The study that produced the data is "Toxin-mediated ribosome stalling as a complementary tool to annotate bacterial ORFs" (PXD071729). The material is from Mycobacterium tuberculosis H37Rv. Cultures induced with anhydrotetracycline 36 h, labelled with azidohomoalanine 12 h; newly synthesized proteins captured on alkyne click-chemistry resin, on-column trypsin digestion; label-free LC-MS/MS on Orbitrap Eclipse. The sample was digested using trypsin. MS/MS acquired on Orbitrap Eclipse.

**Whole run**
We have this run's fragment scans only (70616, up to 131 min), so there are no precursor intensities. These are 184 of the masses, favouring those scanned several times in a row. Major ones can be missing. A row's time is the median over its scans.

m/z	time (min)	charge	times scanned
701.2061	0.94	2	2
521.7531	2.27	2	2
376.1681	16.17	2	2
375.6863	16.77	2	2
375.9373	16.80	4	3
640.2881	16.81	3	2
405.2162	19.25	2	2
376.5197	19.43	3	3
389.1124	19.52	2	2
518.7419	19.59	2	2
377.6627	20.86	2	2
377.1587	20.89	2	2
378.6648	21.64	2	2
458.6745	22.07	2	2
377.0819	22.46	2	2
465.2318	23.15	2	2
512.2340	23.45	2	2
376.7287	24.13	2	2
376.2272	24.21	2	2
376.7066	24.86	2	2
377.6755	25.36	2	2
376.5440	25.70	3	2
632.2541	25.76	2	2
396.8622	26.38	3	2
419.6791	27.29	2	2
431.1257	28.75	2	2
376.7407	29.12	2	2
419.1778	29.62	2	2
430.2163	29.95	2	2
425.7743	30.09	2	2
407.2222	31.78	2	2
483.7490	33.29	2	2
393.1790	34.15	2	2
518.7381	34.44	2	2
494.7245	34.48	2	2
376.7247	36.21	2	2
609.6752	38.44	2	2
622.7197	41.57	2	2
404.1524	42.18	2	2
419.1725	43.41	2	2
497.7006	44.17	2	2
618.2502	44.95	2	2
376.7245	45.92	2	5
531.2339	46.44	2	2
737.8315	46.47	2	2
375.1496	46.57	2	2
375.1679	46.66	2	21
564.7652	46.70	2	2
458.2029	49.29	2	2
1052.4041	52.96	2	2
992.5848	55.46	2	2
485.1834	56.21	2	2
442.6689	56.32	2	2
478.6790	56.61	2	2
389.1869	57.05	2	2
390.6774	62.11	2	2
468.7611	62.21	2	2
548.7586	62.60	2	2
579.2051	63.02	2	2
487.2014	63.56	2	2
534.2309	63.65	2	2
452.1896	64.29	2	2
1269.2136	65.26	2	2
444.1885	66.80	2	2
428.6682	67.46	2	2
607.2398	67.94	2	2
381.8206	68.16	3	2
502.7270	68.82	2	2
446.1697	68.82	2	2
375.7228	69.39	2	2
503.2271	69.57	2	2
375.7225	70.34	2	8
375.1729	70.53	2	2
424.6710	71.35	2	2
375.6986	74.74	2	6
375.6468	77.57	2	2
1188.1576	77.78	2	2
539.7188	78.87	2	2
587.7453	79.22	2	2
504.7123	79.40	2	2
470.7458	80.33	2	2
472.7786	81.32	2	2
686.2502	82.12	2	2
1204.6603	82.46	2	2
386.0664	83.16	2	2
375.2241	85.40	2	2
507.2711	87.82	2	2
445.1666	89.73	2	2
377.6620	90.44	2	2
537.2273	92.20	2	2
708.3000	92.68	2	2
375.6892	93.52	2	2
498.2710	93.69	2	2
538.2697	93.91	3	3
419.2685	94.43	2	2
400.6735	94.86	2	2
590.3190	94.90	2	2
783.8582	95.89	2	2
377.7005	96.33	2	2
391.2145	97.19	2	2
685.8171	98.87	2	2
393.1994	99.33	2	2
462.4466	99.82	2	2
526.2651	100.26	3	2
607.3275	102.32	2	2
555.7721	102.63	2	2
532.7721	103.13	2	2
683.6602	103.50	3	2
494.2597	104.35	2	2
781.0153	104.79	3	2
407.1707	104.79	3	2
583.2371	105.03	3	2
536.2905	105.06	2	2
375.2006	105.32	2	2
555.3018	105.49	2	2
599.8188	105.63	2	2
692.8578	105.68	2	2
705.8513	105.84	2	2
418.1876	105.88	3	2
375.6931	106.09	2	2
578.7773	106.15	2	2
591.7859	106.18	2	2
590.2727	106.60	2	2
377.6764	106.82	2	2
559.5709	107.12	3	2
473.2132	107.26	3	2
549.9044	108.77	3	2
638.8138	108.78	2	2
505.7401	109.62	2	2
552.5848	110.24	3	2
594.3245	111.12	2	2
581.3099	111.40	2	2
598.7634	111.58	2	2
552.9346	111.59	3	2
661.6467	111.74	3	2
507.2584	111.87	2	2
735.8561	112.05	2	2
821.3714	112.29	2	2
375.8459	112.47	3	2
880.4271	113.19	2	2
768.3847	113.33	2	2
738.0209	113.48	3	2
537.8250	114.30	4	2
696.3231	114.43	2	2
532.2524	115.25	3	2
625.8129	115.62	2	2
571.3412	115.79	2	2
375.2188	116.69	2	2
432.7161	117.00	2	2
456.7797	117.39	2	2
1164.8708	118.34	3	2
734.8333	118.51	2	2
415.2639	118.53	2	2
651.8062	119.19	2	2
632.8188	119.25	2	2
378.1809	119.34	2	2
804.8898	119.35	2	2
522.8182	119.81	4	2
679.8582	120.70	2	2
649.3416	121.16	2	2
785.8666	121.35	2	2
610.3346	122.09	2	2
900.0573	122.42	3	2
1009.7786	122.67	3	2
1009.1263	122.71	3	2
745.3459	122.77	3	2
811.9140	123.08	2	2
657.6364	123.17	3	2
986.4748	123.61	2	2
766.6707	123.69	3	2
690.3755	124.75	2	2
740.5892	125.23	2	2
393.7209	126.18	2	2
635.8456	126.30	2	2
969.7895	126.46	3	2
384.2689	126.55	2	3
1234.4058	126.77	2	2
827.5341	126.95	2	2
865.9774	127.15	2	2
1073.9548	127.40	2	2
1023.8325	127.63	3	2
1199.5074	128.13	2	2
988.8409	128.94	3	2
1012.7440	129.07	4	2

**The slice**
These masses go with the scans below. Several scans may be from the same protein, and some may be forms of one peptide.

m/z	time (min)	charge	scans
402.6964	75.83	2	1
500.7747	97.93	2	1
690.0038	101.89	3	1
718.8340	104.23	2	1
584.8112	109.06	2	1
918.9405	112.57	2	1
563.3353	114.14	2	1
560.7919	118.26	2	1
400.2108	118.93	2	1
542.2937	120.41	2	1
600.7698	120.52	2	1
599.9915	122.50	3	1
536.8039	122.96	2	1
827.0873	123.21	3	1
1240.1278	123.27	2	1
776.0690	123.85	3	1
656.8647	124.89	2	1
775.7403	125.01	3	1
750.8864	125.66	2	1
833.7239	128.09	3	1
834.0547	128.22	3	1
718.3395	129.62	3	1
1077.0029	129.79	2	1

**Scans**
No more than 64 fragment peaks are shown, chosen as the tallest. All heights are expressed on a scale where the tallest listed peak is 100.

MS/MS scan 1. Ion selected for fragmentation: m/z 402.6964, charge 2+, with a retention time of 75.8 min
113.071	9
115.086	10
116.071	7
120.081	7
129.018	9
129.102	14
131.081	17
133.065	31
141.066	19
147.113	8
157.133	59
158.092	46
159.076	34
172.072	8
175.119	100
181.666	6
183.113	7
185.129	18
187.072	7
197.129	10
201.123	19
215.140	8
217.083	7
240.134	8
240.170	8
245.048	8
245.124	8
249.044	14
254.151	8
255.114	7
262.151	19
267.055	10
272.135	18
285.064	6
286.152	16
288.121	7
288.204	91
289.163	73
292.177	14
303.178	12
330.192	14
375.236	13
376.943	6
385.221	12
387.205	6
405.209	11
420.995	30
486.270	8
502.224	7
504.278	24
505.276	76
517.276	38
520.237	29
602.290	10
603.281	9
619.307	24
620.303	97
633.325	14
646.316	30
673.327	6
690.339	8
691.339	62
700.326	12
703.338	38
Sequence: TGELDNR
Confidence: firm
Peak assignments: 131.081 (a2), 141.066 (b2-18), 158.092 (y1-17), 159.076 (b2), 175.119 (y1), 272.135 (y2-17), 288.121 (b3), 289.163 (y2), 517.276 (y4), 646.316 (y5), 703.338 (y6)

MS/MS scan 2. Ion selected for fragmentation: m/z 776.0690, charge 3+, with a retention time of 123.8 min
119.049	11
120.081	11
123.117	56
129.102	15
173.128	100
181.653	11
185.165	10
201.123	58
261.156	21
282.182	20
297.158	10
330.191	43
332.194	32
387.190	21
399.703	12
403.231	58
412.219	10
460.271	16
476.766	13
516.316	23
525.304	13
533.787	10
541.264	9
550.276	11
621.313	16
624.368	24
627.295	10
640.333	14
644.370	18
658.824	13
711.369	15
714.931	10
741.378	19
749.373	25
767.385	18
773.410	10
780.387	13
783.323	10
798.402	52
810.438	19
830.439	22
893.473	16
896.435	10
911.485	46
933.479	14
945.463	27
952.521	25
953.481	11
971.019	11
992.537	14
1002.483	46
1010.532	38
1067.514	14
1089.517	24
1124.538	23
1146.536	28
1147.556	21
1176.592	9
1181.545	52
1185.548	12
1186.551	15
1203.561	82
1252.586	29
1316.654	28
Sequence: TVADPGSLGIVLGGSGN[Deamidated]GEQIAANK
Confidence: firm
Peak assignments: 129.102 (y1-18), 173.128 (a2), 201.123 (b2), 261.156 (y2), 332.194 (y3), 387.190 (b4), 403.231 (y4), 412.219 (int PGSLG), 516.316 (y5), 525.304 (int PGSLGI), 541.264 (b6), 644.370 (y6), 658.824 (y14^2+), 741.378 (b8), 773.410 (y7), 780.387 (b9-18), 798.402 (b9), 830.439 (y8), 893.473 (y19^2+), 911.485 (b10), 945.463 (y9), 992.537 (b11-18), 1002.483 (y10), 1089.517 (y11), 1146.536 (y12), 1185.548 (y13-18), 1186.551 (y13-17), 1203.561 (y13), 1316.654 (y14)

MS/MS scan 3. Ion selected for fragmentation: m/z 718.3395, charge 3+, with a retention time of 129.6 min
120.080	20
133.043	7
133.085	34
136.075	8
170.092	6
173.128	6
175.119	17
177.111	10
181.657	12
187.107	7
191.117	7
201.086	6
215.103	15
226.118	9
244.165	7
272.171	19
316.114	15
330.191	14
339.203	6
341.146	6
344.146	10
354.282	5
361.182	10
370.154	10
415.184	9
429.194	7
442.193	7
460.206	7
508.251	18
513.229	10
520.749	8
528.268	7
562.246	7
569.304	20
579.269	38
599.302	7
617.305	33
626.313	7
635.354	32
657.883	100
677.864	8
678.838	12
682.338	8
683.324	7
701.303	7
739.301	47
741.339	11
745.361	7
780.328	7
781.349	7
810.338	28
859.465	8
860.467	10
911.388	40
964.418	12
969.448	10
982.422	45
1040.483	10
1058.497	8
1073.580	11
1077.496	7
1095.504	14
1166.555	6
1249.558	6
Sequence: VDEALATDATAIATAC[Carbamidomethyl]PFC[Carbamidomethyl]R
Confidence: firm
Peak assignments: 120.080 (Imm-F), 133.043 (Imm-C(cam)), 175.119 (y1), 187.107 (a2), 201.086 (int EA), 215.103 (b2), 316.114 (int DEA), 344.146 (b3), 370.154 (y5^2+), 415.184 (b4), 429.194 (int DEAL), 528.268 (b5), 562.246 (y4-17), 579.269 (y4), 599.302 (b6), 682.338 (b7-18), 739.301 (y5), 810.338 (y6), 911.388 (y7), 964.418 (y8-18), 969.448 (b10-18), 982.422 (y8), 1040.483 (b11-18), 1058.497 (b11), 1077.496 (y9-18), 1095.504 (y9), 1166.555 (y10)

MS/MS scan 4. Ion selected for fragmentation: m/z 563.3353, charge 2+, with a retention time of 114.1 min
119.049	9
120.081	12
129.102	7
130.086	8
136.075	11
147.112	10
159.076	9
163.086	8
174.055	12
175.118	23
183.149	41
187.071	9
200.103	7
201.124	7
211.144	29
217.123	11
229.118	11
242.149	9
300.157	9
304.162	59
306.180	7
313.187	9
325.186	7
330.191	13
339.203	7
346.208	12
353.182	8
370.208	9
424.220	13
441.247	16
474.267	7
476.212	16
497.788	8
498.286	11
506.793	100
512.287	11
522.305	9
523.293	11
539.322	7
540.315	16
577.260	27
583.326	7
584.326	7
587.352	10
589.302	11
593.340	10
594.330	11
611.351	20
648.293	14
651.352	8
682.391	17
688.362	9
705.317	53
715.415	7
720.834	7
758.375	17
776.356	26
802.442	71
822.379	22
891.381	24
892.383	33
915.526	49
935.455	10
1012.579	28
Sequence: IPLSQLQAQK
Confidence: firm
Peak assignments: 129.102 (y1-18), 130.086 (y1-17), 147.112 (y1), 183.149 (a2), 211.144 (b2), 313.187 (int LQA), 346.208 (y3), 474.267 (y4), 497.788 (y9-18^2+), 506.793 (y9^2+), 539.322 (b5), 587.352 (y5), 715.415 (y6), 802.442 (y7), 915.526 (y8), 1012.579 (y9)
Probable co-eluting peptide: QAAVAVAALDAGATGDER/3 at m/z 562.62, with 175.118 (y1), 200.103 (b2), 304.162 (y2), 370.208 (b4), 441.247 (b5), 476.212 (y4), 540.315 (b6), 577.260 (y5), 611.351 (b7), 648.293 (y6), 682.391 (b8), 705.317 (y7), 776.356 (y8), 891.381 (y9)

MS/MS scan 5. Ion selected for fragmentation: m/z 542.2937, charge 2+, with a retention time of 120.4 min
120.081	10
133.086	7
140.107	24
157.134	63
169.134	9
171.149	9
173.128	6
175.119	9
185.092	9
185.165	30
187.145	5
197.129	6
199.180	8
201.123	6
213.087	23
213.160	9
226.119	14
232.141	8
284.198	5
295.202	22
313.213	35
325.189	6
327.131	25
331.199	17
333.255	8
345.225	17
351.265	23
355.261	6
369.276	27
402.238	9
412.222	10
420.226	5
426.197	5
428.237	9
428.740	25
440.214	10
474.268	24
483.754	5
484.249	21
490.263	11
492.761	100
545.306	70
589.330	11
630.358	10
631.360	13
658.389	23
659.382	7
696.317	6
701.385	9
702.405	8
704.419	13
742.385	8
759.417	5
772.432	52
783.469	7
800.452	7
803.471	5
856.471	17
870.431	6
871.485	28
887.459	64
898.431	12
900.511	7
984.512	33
Sequence: VPDNLAELGR
Confidence: firm
Peak assignments: 169.134 (a2), 175.119 (y1), 185.092 (int PD-28), 197.129 (b2), 213.087 (int PD), 232.141 (y2), 327.131 (int PDN), 345.225 (y3), 426.197 (b4), 440.214 (int PDNL), 474.268 (y4), 483.754 (y9-18^2+), 484.249 (y9-17^2+), 492.761 (y9^2+), 545.306 (y5), 658.389 (y6), 772.432 (y7), 870.431 (y8-17), 887.459 (y8), 984.512 (y9)

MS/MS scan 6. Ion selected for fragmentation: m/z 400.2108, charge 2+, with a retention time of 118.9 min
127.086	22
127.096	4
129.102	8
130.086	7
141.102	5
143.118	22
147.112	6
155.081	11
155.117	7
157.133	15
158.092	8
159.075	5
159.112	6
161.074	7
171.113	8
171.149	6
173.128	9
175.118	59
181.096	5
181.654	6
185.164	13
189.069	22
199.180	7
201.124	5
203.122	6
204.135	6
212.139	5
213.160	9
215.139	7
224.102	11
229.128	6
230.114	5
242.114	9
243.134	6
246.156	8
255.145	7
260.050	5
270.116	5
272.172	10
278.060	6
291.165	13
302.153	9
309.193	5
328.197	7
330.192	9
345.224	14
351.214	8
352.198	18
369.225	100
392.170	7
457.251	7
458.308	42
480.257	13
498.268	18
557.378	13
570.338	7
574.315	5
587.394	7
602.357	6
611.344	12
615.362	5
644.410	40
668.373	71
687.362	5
Sequence: MGLEPPR
Confidence: firm
Peak assignments: 143.118 (int GL-28), 158.092 (y1-17), 161.074 (a2), 171.113 (int GL), 175.118 (y1), 189.069 (b2), 215.139 (int LE-28), 243.134 (int LE), 255.145 (y2-17), 272.172 (y2), 302.153 (b3), 351.214 (y3-18), 352.198 (y3-17), 369.225 (y3), 480.257 (y4-18), 498.268 (y4), 668.373 (y6)
Probable co-eluting peptide: GPSVLVAR/2 at m/z 399.75, with 155.081 (b2), 242.114 (b3), 246.156 (y2), 345.224 (y3), 458.308 (y4), 557.378 (y5), 644.410 (y6)

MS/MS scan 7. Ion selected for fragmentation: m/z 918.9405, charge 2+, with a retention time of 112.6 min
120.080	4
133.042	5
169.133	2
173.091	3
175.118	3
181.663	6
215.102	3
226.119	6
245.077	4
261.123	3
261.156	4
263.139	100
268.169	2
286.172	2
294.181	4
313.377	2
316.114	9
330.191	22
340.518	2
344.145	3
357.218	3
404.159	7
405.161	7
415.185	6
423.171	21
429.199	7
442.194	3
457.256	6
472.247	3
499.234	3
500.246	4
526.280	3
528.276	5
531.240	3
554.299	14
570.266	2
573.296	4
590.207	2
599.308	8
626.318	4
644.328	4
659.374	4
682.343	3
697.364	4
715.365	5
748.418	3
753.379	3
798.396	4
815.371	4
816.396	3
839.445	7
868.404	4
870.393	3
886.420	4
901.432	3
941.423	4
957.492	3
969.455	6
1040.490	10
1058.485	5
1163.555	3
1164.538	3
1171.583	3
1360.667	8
Compared with scan 3, this peptide measures about 316.13 Da lighter. The peaks in common include that scan's b2, b3, b4, b5, b6 and b11. Shifted by that mass: that scan's y4 to 263.139 (y2 here), y5 to 423.171 (y3 here).
Sequence: VDEALATDATAIATAC[Carbamidomethyl]PF
Confidence: firm
Peak assignments: 120.080 (Imm-F), 133.042 (Imm-C(cam)), 173.091 (int AT), 215.102 (b2), 245.077 (int DE), 263.139 (y2), 316.114 (int DEA), 344.145 (b3), 404.159 (int ATAC[Carbamidomethyl]), 405.161 (y3-18), 415.185 (b4), 423.171 (y3), 429.199 (int DEAL), 528.276 (b5), 599.308 (b6), 682.343 (b7-18), 815.371 (b8), 868.404 (b9-18), 886.420 (b9), 969.455 (b10-18), 1040.490 (b11-18), 1058.485 (b11), 1171.583 (b12)

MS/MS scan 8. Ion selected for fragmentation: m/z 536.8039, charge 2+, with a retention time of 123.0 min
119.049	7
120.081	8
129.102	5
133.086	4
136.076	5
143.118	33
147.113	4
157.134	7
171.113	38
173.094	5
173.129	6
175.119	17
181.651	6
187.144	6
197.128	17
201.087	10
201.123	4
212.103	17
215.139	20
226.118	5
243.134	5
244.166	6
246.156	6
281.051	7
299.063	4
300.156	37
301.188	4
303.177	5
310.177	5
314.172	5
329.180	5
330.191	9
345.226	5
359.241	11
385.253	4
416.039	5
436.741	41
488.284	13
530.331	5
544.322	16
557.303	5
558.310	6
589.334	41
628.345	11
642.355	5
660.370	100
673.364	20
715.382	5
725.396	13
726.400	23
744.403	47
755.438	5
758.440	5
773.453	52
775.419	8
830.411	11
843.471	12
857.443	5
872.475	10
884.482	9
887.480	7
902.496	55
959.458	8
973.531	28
Sequence: VAEIATELAR
Confidence: firm
Peak assignments: 143.118 (a2), 171.113 (b2), 173.094 (int AT), 175.119 (y1), 201.087 (int AE), 243.134 (int EI), 246.156 (y2), 300.156 (b3), 314.172 (int AEI), 359.241 (y3), 488.284 (y4), 589.334 (y5), 642.355 (y6-18), 660.370 (y6), 755.438 (y7-18), 773.453 (y7), 884.482 (y8-18), 902.496 (y8), 973.531 (y9)
Probable co-eluting peptide: ITMPAPDGIR/2 at m/z 535.79, with 215.139 (b2), 345.226 (y3), 557.303 (y5), 628.345 (y6), 725.396 (y7)

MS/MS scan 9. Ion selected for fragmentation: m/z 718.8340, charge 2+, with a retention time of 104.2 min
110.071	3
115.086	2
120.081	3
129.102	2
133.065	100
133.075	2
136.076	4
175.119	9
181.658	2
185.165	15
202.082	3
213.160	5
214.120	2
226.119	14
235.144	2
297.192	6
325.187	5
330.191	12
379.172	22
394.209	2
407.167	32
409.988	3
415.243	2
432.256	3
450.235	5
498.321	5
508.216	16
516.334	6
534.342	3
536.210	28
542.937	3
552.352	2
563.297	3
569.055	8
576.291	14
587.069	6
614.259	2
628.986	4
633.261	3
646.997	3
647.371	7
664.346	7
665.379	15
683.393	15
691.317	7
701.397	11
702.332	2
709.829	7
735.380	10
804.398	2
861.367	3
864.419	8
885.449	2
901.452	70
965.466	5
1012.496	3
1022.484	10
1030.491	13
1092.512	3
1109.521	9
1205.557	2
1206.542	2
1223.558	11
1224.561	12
Sequence: [Gln->pyro-Glu]-QTGHEPIDC[Carbamidomethyl]GALR
Confidence: firm
Peak assignments: 110.071 (Imm-H), 175.119 (y1), 379.172 (a4), 407.167 (b4), 508.216 (a5), 536.210 (b5), 576.291 (y5), 614.259 (int PIDC[Carbamidomethyl]GA), 633.261 (b6), 691.317 (y6), 709.829 (precursor-18^2+), 804.398 (y7), 861.367 (b8), 901.452 (y8), 1012.496 (y9-18), 1030.491 (y9), 1224.561 (y11)
Probable co-eluting peptide: LVNSGTEATMSAVR/2 at m/z 718.36, with 213.160 (b2), 432.256 (y4), 563.297 (y5), 664.346 (y6), 735.380 (y7), 864.419 (y8), 965.466 (y9), 1022.484 (y10), 1109.521 (y11), 1223.558 (y12)

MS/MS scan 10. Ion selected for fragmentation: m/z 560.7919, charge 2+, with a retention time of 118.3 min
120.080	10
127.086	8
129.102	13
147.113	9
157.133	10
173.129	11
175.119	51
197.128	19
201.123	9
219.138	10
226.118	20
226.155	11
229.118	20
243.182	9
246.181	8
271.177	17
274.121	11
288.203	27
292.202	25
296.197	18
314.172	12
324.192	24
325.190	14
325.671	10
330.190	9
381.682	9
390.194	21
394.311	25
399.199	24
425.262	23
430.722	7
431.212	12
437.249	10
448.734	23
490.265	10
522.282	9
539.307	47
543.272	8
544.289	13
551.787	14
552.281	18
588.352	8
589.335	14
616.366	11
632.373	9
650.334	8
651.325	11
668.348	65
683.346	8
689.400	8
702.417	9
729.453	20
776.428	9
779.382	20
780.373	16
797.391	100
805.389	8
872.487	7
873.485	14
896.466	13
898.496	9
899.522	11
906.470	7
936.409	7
Sequence: [Gln->pyro-Glu]-QLVEENHLR
Confidence: firm
Peak assignments: 175.119 (y1), 197.128 (a2), 201.123 (int VE-28), 229.118 (int VE), 271.177 (y2-17), 288.203 (y2), 296.197 (a3), 324.192 (b3), 325.671 (y5-18^2+), 390.194 (y6-18^2+), 399.199 (y6^2+), 425.262 (y3), 448.734 (y7^2+), 522.282 (y4-17), 539.307 (y4), 551.787 (precursor-18^2+), 552.281 (precursor-17^2+), 650.334 (y5-18), 651.325 (y5-17), 668.348 (y5), 779.382 (y6-18), 797.391 (y6), 896.466 (y7)

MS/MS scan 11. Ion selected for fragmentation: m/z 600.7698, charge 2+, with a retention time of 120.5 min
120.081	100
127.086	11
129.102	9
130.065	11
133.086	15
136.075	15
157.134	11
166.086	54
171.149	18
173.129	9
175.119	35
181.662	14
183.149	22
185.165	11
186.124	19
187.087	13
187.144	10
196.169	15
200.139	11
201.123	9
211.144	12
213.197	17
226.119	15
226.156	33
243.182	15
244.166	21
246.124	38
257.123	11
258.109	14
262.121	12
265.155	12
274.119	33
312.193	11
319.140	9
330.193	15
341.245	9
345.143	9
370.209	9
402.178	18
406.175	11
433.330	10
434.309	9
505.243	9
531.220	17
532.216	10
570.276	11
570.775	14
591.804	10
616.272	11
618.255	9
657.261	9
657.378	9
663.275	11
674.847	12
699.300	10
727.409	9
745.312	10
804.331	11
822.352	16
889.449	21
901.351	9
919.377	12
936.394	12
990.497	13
Sequence: SWQESGFNVF
Confidence: firm
Peak assignments: 120.081 (Imm-F), 166.086 (y1), 246.124 (a2), 265.155 (y2), 274.119 (b2), 319.140 (int GFN), 345.143 (int QES), 402.178 (b3), 406.175 (int SGFN), 531.220 (b4), 618.255 (b5), 657.261 (b6-18), 804.331 (b7-18), 822.352 (b7), 936.394 (b8)

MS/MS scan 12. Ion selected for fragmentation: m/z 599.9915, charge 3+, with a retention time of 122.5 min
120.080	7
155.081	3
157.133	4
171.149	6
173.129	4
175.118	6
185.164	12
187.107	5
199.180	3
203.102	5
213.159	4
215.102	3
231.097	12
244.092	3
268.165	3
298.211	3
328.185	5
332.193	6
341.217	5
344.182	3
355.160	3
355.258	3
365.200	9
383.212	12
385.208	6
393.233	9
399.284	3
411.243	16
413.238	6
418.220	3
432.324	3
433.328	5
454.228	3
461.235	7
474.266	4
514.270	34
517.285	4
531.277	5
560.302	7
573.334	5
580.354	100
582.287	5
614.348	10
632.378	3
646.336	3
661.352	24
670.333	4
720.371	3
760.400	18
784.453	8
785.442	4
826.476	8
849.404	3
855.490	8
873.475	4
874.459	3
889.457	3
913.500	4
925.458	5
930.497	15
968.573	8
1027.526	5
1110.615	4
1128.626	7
Sequence: VLDVDQPTGLVTVEGGAK
Confidence: good
Peak assignments: 185.164 (a2), 213.159 (b2), 328.185 (b3), 332.193 (y4), 461.235 (y5), 560.302 (y6), 661.352 (y7), 670.333 (b6), 855.490 (y9-18), 913.500 (y10-17), 925.458 (b9), 1110.615 (y12-18), 1128.626 (y12)

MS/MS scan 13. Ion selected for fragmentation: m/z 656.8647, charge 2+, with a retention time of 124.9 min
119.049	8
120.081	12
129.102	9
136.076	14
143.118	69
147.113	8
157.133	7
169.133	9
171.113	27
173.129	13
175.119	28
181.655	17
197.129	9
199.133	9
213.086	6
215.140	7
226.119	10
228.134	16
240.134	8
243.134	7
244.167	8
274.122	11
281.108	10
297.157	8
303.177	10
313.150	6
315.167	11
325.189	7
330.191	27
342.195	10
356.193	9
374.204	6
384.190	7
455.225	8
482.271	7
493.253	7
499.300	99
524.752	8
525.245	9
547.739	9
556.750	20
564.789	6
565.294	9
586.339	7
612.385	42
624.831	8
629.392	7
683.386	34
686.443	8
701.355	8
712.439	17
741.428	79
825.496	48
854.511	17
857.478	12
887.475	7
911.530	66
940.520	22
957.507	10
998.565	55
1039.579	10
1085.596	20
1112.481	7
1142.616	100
Sequence: AVGSSGLELPVGAR
Confidence: firm
Peak assignments: 143.118 (a2), 169.133 (int PV-28), 171.113 (b2), 175.119 (y1), 197.129 (int PV), 215.140 (int LE-28), 228.134 (b3), 243.134 (int LE), 297.157 (b4-18), 303.177 (y3), 315.167 (b4), 325.189 (int PVGA), 384.190 (b5-18), 482.271 (y5-17), 499.300 (y5), 612.385 (y6), 741.428 (y7), 854.511 (y8), 911.530 (y9), 998.565 (y10), 1085.596 (y11), 1142.616 (y12)

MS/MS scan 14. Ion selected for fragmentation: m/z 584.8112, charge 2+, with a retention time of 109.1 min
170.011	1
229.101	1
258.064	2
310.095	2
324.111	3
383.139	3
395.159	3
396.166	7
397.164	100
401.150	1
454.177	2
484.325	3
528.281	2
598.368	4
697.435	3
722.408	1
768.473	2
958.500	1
Sequence: C[Pyro-carbamidomethyl]LGSAVNPVLR
Confidence: speculative
Peak assignments: 229.101 (a2), 383.139 (b4-18), 401.150 (b4), 454.177 (b5-18), 484.325 (y4), 598.368 (y5), 697.435 (y6), 768.473 (y7)

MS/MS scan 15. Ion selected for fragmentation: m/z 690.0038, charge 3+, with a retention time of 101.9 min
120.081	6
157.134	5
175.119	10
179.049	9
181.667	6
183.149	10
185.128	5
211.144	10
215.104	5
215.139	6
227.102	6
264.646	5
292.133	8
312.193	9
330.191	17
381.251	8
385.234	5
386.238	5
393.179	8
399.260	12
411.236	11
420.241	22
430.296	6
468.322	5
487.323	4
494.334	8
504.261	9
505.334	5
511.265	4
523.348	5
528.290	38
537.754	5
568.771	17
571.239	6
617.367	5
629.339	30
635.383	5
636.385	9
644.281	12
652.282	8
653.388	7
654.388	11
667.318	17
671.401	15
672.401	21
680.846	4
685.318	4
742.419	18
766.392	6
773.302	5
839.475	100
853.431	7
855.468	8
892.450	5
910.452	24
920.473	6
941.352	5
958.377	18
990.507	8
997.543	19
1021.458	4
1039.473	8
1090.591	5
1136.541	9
Sequence: VDDGPSSDANLSAPLTPQQR
Confidence: firm
Peak assignments: 175.119 (y1), 183.149 (int PL-28), 211.144 (int PL), 215.104 (b2), 215.139 (int LT), 264.646 (y4^2+), 312.193 (int PLT), 411.236 (y7-18^2+), 420.241 (y7^2+), 511.265 (y4-17), 528.290 (y4), 571.239 (b6), 629.339 (y5), 742.419 (y6), 773.302 (b8), 839.475 (y7), 941.352 (b10-17), 958.377 (b10), 997.543 (y9)

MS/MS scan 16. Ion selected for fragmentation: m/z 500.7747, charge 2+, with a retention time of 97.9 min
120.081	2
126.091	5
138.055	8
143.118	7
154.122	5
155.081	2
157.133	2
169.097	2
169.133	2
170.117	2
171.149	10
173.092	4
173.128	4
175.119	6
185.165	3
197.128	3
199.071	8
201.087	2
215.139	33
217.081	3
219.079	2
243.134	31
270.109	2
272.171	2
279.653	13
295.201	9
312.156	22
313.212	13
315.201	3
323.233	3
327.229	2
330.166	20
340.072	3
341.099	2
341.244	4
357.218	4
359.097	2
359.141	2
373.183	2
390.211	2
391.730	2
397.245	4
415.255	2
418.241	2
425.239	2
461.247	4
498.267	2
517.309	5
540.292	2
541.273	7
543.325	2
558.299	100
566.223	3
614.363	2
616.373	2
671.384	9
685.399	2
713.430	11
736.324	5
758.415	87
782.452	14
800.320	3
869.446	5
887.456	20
Sequence: IESLPASQR
Confidence: firm
Peak assignments: 169.097 (int PA), 175.119 (y1), 199.071 (int ES-18), 215.139 (a2), 217.081 (int ES), 243.134 (b2), 279.653 (y5^2+), 312.156 (b3-18), 330.166 (b3), 373.183 (y3-17), 390.211 (y3), 425.239 (b4-18), 461.247 (y4), 541.273 (y5-17), 558.299 (y5), 671.384 (y6), 758.415 (y7), 869.446 (y8-18), 887.456 (y8)

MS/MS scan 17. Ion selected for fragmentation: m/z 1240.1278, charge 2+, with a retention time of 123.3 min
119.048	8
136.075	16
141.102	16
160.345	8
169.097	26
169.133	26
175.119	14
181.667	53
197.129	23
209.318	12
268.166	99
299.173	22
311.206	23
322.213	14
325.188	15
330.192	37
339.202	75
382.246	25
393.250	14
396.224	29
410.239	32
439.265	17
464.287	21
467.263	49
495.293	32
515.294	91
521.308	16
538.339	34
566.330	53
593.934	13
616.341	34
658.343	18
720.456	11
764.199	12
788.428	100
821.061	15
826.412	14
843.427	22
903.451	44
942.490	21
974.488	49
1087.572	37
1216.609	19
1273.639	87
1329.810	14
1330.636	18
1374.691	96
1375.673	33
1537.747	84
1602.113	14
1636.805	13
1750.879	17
Sequence: APVAAGVYNVYTGELADTATPTAAR
Confidence: firm
Peak assignments: 136.075 (Imm-Y), 141.102 (a2), 169.097 (b2), 169.133 (int PV-28), 175.119 (y1), 197.129 (int PV), 268.166 (b3), 299.173 (int VAAG), 311.206 (a4), 339.202 (b4), 382.246 (a5), 396.224 (int PVAAG), 410.239 (b5), 439.265 (a6), 467.263 (b6), 495.293 (int PVAAGV), 515.294 (y5), 566.330 (b7), 616.341 (y6), 788.428 (y8), 826.412 (b9-17), 843.427 (b9), 903.451 (y9), 942.490 (b10), 974.488 (y10), 1087.572 (y11), 1216.609 (y12), 1273.639 (y13), 1374.691 (y14), 1537.747 (y15), 1636.805 (y16), 1750.879 (y17)

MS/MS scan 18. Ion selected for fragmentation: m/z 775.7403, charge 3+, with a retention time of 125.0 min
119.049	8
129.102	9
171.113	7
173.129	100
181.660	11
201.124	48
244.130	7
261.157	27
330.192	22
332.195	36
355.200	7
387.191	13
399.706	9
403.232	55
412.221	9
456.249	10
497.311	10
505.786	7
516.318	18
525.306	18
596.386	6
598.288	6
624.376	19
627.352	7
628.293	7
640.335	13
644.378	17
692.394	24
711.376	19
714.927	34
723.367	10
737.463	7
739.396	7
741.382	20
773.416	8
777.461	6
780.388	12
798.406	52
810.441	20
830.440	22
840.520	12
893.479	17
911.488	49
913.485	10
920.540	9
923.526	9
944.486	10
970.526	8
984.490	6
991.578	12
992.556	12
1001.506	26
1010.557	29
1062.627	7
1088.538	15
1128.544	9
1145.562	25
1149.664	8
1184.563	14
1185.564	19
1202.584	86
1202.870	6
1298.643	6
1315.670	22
Against scan 2, this peptide measures about 0.99 Da lighter. The peaks in common include that scan's b10, y2, y3, y4, y5, y6, y7 and y8. Shifted by that mass: scan 2's y9 to 944.486, y10 to 1001.506, y11 to 1088.538, y12 to 1145.562, y13 to 1202.584.
Sequence: TVADPGSLGIVLGGSGNGEQIAANK
Confidence: firm
Peak assignments: 129.102 (y1-18), 171.113 (int VA), 173.129 (a2), 201.124 (b2), 244.130 (y2-17), 261.157 (y2), 332.195 (y3), 355.200 (int PGSL), 387.191 (b4), 403.232 (y4), 412.221 (int PGSLG), 516.318 (y5), 525.306 (int PGSLGI), 627.352 (y6-17), 628.293 (b7), 644.378 (y6), 723.367 (b8-18), 741.382 (b8), 773.416 (y7), 780.388 (b9-18), 798.406 (b9), 830.440 (y8), 893.479 (b10-18), 911.488 (b10), 944.486 (y9), 992.556 (b11-18), 1001.506 (y10), 1010.557 (b11), 1088.538 (y11), 1128.544 (y12-17), 1145.562 (y12), 1184.563 (y13-18), 1185.564 (y13-17), 1202.584 (y13), 1298.643 (y14-17), 1315.670 (y14)

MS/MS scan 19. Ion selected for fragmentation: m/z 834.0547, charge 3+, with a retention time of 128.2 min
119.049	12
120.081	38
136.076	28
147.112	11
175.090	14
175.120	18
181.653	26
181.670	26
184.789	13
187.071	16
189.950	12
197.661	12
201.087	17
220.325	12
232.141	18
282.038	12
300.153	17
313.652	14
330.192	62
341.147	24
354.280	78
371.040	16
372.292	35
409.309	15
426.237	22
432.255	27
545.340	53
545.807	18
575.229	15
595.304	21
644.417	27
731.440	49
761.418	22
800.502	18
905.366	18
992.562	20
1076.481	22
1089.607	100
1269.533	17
Sequence: MASAESLC[Carbamidomethyl]DTQTDPNFSVLTVGR isolated at M+1
Confidence: good
Peak assignments: 120.081 (Imm-F), 175.090 (a2), 175.120 (y1), 232.141 (y2), 432.255 (y4), 545.340 (y5), 644.417 (y6), 731.440 (y7), 992.562 (y9), 1089.607 (y10)

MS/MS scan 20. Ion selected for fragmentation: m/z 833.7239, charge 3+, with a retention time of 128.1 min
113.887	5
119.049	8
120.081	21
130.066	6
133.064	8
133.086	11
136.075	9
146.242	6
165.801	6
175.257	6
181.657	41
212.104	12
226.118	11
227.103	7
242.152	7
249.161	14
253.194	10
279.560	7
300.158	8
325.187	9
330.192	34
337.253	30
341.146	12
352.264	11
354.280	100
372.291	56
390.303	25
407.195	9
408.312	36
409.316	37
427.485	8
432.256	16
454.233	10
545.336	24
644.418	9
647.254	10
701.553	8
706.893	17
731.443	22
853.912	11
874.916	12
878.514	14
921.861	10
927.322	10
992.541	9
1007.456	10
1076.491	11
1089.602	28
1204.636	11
Sequence: MASAESLC[Carbamidomethyl]DTQTDPNFSVLTVGR
Confidence: good
Peak assignments: 120.081 (Imm-F), 432.256 (y4), 545.336 (y5), 644.418 (y6), 731.443 (y7), 878.514 (y8), 992.541 (y9), 1089.602 (y10), 1204.636 (y11)

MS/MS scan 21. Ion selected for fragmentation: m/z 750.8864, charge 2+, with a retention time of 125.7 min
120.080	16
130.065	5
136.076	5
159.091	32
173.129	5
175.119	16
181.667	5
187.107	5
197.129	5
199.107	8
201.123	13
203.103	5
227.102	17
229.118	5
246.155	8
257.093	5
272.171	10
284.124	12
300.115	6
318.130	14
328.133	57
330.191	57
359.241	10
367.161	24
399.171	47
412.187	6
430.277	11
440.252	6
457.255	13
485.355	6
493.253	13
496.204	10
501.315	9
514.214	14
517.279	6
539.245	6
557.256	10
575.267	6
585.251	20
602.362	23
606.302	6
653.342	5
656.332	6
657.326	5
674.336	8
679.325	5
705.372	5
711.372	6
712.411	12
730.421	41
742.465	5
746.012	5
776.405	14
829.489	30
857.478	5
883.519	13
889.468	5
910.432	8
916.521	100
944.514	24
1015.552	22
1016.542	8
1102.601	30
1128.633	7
Sequence: C[Pyro-carbamidomethyl]ALAWSVQTAALAR
Confidence: fair
Peak assignments: 159.091 (Imm-W), 175.119 (y1), 187.107 (int SV), 246.155 (y2), 328.133 (b3), 359.241 (y3), 399.171 (b4), 430.277 (y4), 501.315 (y5), 557.256 (a5), 585.251 (b5), 602.362 (y6), 712.411 (y7-18), 730.421 (y7), 829.489 (y8), 916.521 (y9), 1102.601 (y10)

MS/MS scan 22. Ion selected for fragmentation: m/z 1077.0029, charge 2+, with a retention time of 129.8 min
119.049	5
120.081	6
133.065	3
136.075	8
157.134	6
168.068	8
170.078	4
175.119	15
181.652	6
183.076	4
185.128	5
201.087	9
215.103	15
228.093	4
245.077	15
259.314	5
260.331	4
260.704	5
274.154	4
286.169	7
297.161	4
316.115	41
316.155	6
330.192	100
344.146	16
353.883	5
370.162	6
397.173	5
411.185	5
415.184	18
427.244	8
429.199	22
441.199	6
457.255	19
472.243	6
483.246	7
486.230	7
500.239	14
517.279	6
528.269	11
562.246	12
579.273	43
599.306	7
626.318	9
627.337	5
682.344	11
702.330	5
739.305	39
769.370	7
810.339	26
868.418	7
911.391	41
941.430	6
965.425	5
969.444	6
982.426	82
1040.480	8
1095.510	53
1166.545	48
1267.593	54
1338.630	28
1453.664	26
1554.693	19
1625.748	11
Same neutral mass as scan 3, at another charge and at about the same time. The peaks in common include scan 3's y1, y4, y5, y6, y7, y8, y9 and y10.
Sequence: VDEALATDATAIATAC[Carbamidomethyl]PFC[Carbamidomethyl]R
Confidence: firm
Peak assignments: 120.081 (Imm-F), 157.134 (int AL-28), 175.119 (y1), 183.076 (int EA-18), 185.128 (int AL), 201.087 (int EA), 215.103 (b2), 245.077 (int DE), 316.115 (int DEA), 316.155 (a3), 344.146 (b3), 397.173 (b4-18), 415.184 (b4), 429.199 (int DEAL), 528.269 (b5), 562.246 (y4-17), 579.273 (y4), 599.306 (b6), 682.344 (b7-18), 739.305 (y5), 810.339 (y6), 868.418 (b9-18), 911.391 (y7), 969.444 (b10-18), 982.426 (y8), 1040.480 (b11-18), 1095.510 (y9), 1166.545 (y10), 1267.593 (y11), 1338.630 (y12), 1453.664 (y13), 1554.693 (y14), 1625.748 (y15)

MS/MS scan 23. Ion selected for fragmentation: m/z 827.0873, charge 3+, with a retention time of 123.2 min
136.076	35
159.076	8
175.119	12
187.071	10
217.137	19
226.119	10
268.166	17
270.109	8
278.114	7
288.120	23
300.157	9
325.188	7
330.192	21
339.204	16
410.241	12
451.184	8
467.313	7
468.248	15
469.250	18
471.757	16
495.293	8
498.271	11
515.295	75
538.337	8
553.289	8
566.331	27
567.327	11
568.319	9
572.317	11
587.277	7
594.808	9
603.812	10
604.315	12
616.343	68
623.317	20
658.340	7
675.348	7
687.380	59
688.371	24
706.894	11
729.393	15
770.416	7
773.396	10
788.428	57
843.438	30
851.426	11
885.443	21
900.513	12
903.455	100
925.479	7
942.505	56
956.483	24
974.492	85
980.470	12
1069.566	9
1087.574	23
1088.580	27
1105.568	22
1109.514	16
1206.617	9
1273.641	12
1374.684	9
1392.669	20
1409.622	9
The same neutral mass as scan 17, at another charge and at about the same time. The peaks in common include that scan's y5, y6, y8, y9, y10, y11, y13 and y14.
Sequence: APVAAGVYNVYTGELADTATPTAAR
Confidence: firm
Peak assignments: 136.076 (Imm-Y), 159.076 (int TG), 175.119 (y1), 187.071 (int GE), 268.166 (b3), 270.109 (int TGE-18), 278.114 (int YN), 288.120 (int TGE), 300.157 (int GEL), 339.204 (b4), 410.241 (b5), 451.184 (int YTGE), 495.293 (int PVAAGV), 498.271 (y5-17), 515.295 (y5), 538.337 (a7), 566.331 (b7), 616.343 (y6), 687.380 (y7), 729.393 (b8), 770.416 (y8-18), 788.428 (y8), 843.438 (b9), 885.443 (y9-18), 903.455 (y9), 925.479 (b10-17), 942.505 (b10), 956.483 (y10-18), 974.492 (y10), 1069.566 (y11-18), 1087.574 (y11), 1088.580 (y11 iso1), 1105.568 (b11), 1206.617 (b12), 1273.641 (y13), 1374.684 (y14)

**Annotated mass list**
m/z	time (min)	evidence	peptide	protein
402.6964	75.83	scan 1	TGELDNR	icd-2
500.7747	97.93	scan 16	IESLPASQR	icd-2
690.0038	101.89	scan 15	VDDGPSSDANLSAPLTPQQR	dnaA
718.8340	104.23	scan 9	[Gln->pyro-Glu]-QTGHEPIDC[Carbamidomethyl]GALR	rpiB
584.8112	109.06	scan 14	C[Pyro-carbamidomethyl]LGSAVNPVLR (only a guess)	icd-2, if the peptide is right
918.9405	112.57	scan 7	VDEALATDATAIATAC[Carbamidomethyl]PF	Probable iron-sulfur-binding reductase (O33268)
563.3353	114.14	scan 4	IPLSQLQAQK	echA2
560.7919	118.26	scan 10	[Gln->pyro-Glu]-QLVEENHLR	icd-2
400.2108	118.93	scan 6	MGLEPPR	bsaP
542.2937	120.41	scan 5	VPDNLAELGR	icd-2
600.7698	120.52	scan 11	SWQESGFNVF	espG5
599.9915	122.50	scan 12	VLDVDQPTGLVTVEGGAK	Rv1771
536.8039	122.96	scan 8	VAEIATELAR	echA2
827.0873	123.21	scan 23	APVAAGVYNVYTGELADTATPTAAR	bsaP
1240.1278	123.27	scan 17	APVAAGVYNVYTGELADTATPTAAR	bsaP
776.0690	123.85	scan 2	TVADPGSLGIVLGGSGN[Deamidated]GEQIAANK	rpiB
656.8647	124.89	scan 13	AVGSSGLELPVGAR	lpqF
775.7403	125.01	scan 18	TVADPGSLGIVLGGSGNGEQIAANK	rpiB
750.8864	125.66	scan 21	C[Pyro-carbamidomethyl]ALAWSVQTAALAR (uncertain)	rpiB, if the peptide is right
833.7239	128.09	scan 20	MASAESLC[Carbamidomethyl]DTQTDPNFSVLTVGR	cydA
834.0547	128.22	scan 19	MASAESLC[Carbamidomethyl]DTQTDPNFSVLTVGR isolated at M+1	cydA
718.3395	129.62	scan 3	VDEALATDATAIATAC[Carbamidomethyl]PFC[Carbamidomethyl]R	Probable iron-sulfur-binding reductase (O33268)
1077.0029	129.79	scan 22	VDEALATDATAIATAC[Carbamidomethyl]PFC[Carbamidomethyl]R	Probable iron-sulfur-binding reductase (O33268)

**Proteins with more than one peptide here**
- Scans 1, 5, 10 and 16: 4 peptides of Isocitrate dehydrogenase [NADP] 2 (icd-2, O53611). These scans cover residues 64-73, 306-314, 595-603 and 654-660 of its 745 residues. Scan 14 may belong here too.
- Scans 2, 9 and 18: 2 peptides of Ribose-5-phosphate isomerase B (rpiB, P9WKD7). These scans cover residues 27-39 and 57-81 of its 162 residues. Scan 21 may belong here too.
- Scans 3, 7 and 22: 2 peptides of Probable iron-sulfur-binding reductase (Rv0338c, O33268). These scans cover residues 671-690 of its 882 residues.
- Scans 4 and 8: 2 peptides of Enoyl-CoA hydratase EchA2 (Enoyl hydrase) (Unsaturated acyl-CoA hydratase) (Crotonase) (echA2, O07179). These scans cover residues 206-225 of its 304 residues.
- Scans 6, 17 and 23: 2 peptides of Biotin synthase auxiliary protein (bsaP, P9WLT7). These scans cover residues 11-42 of its 79 residues.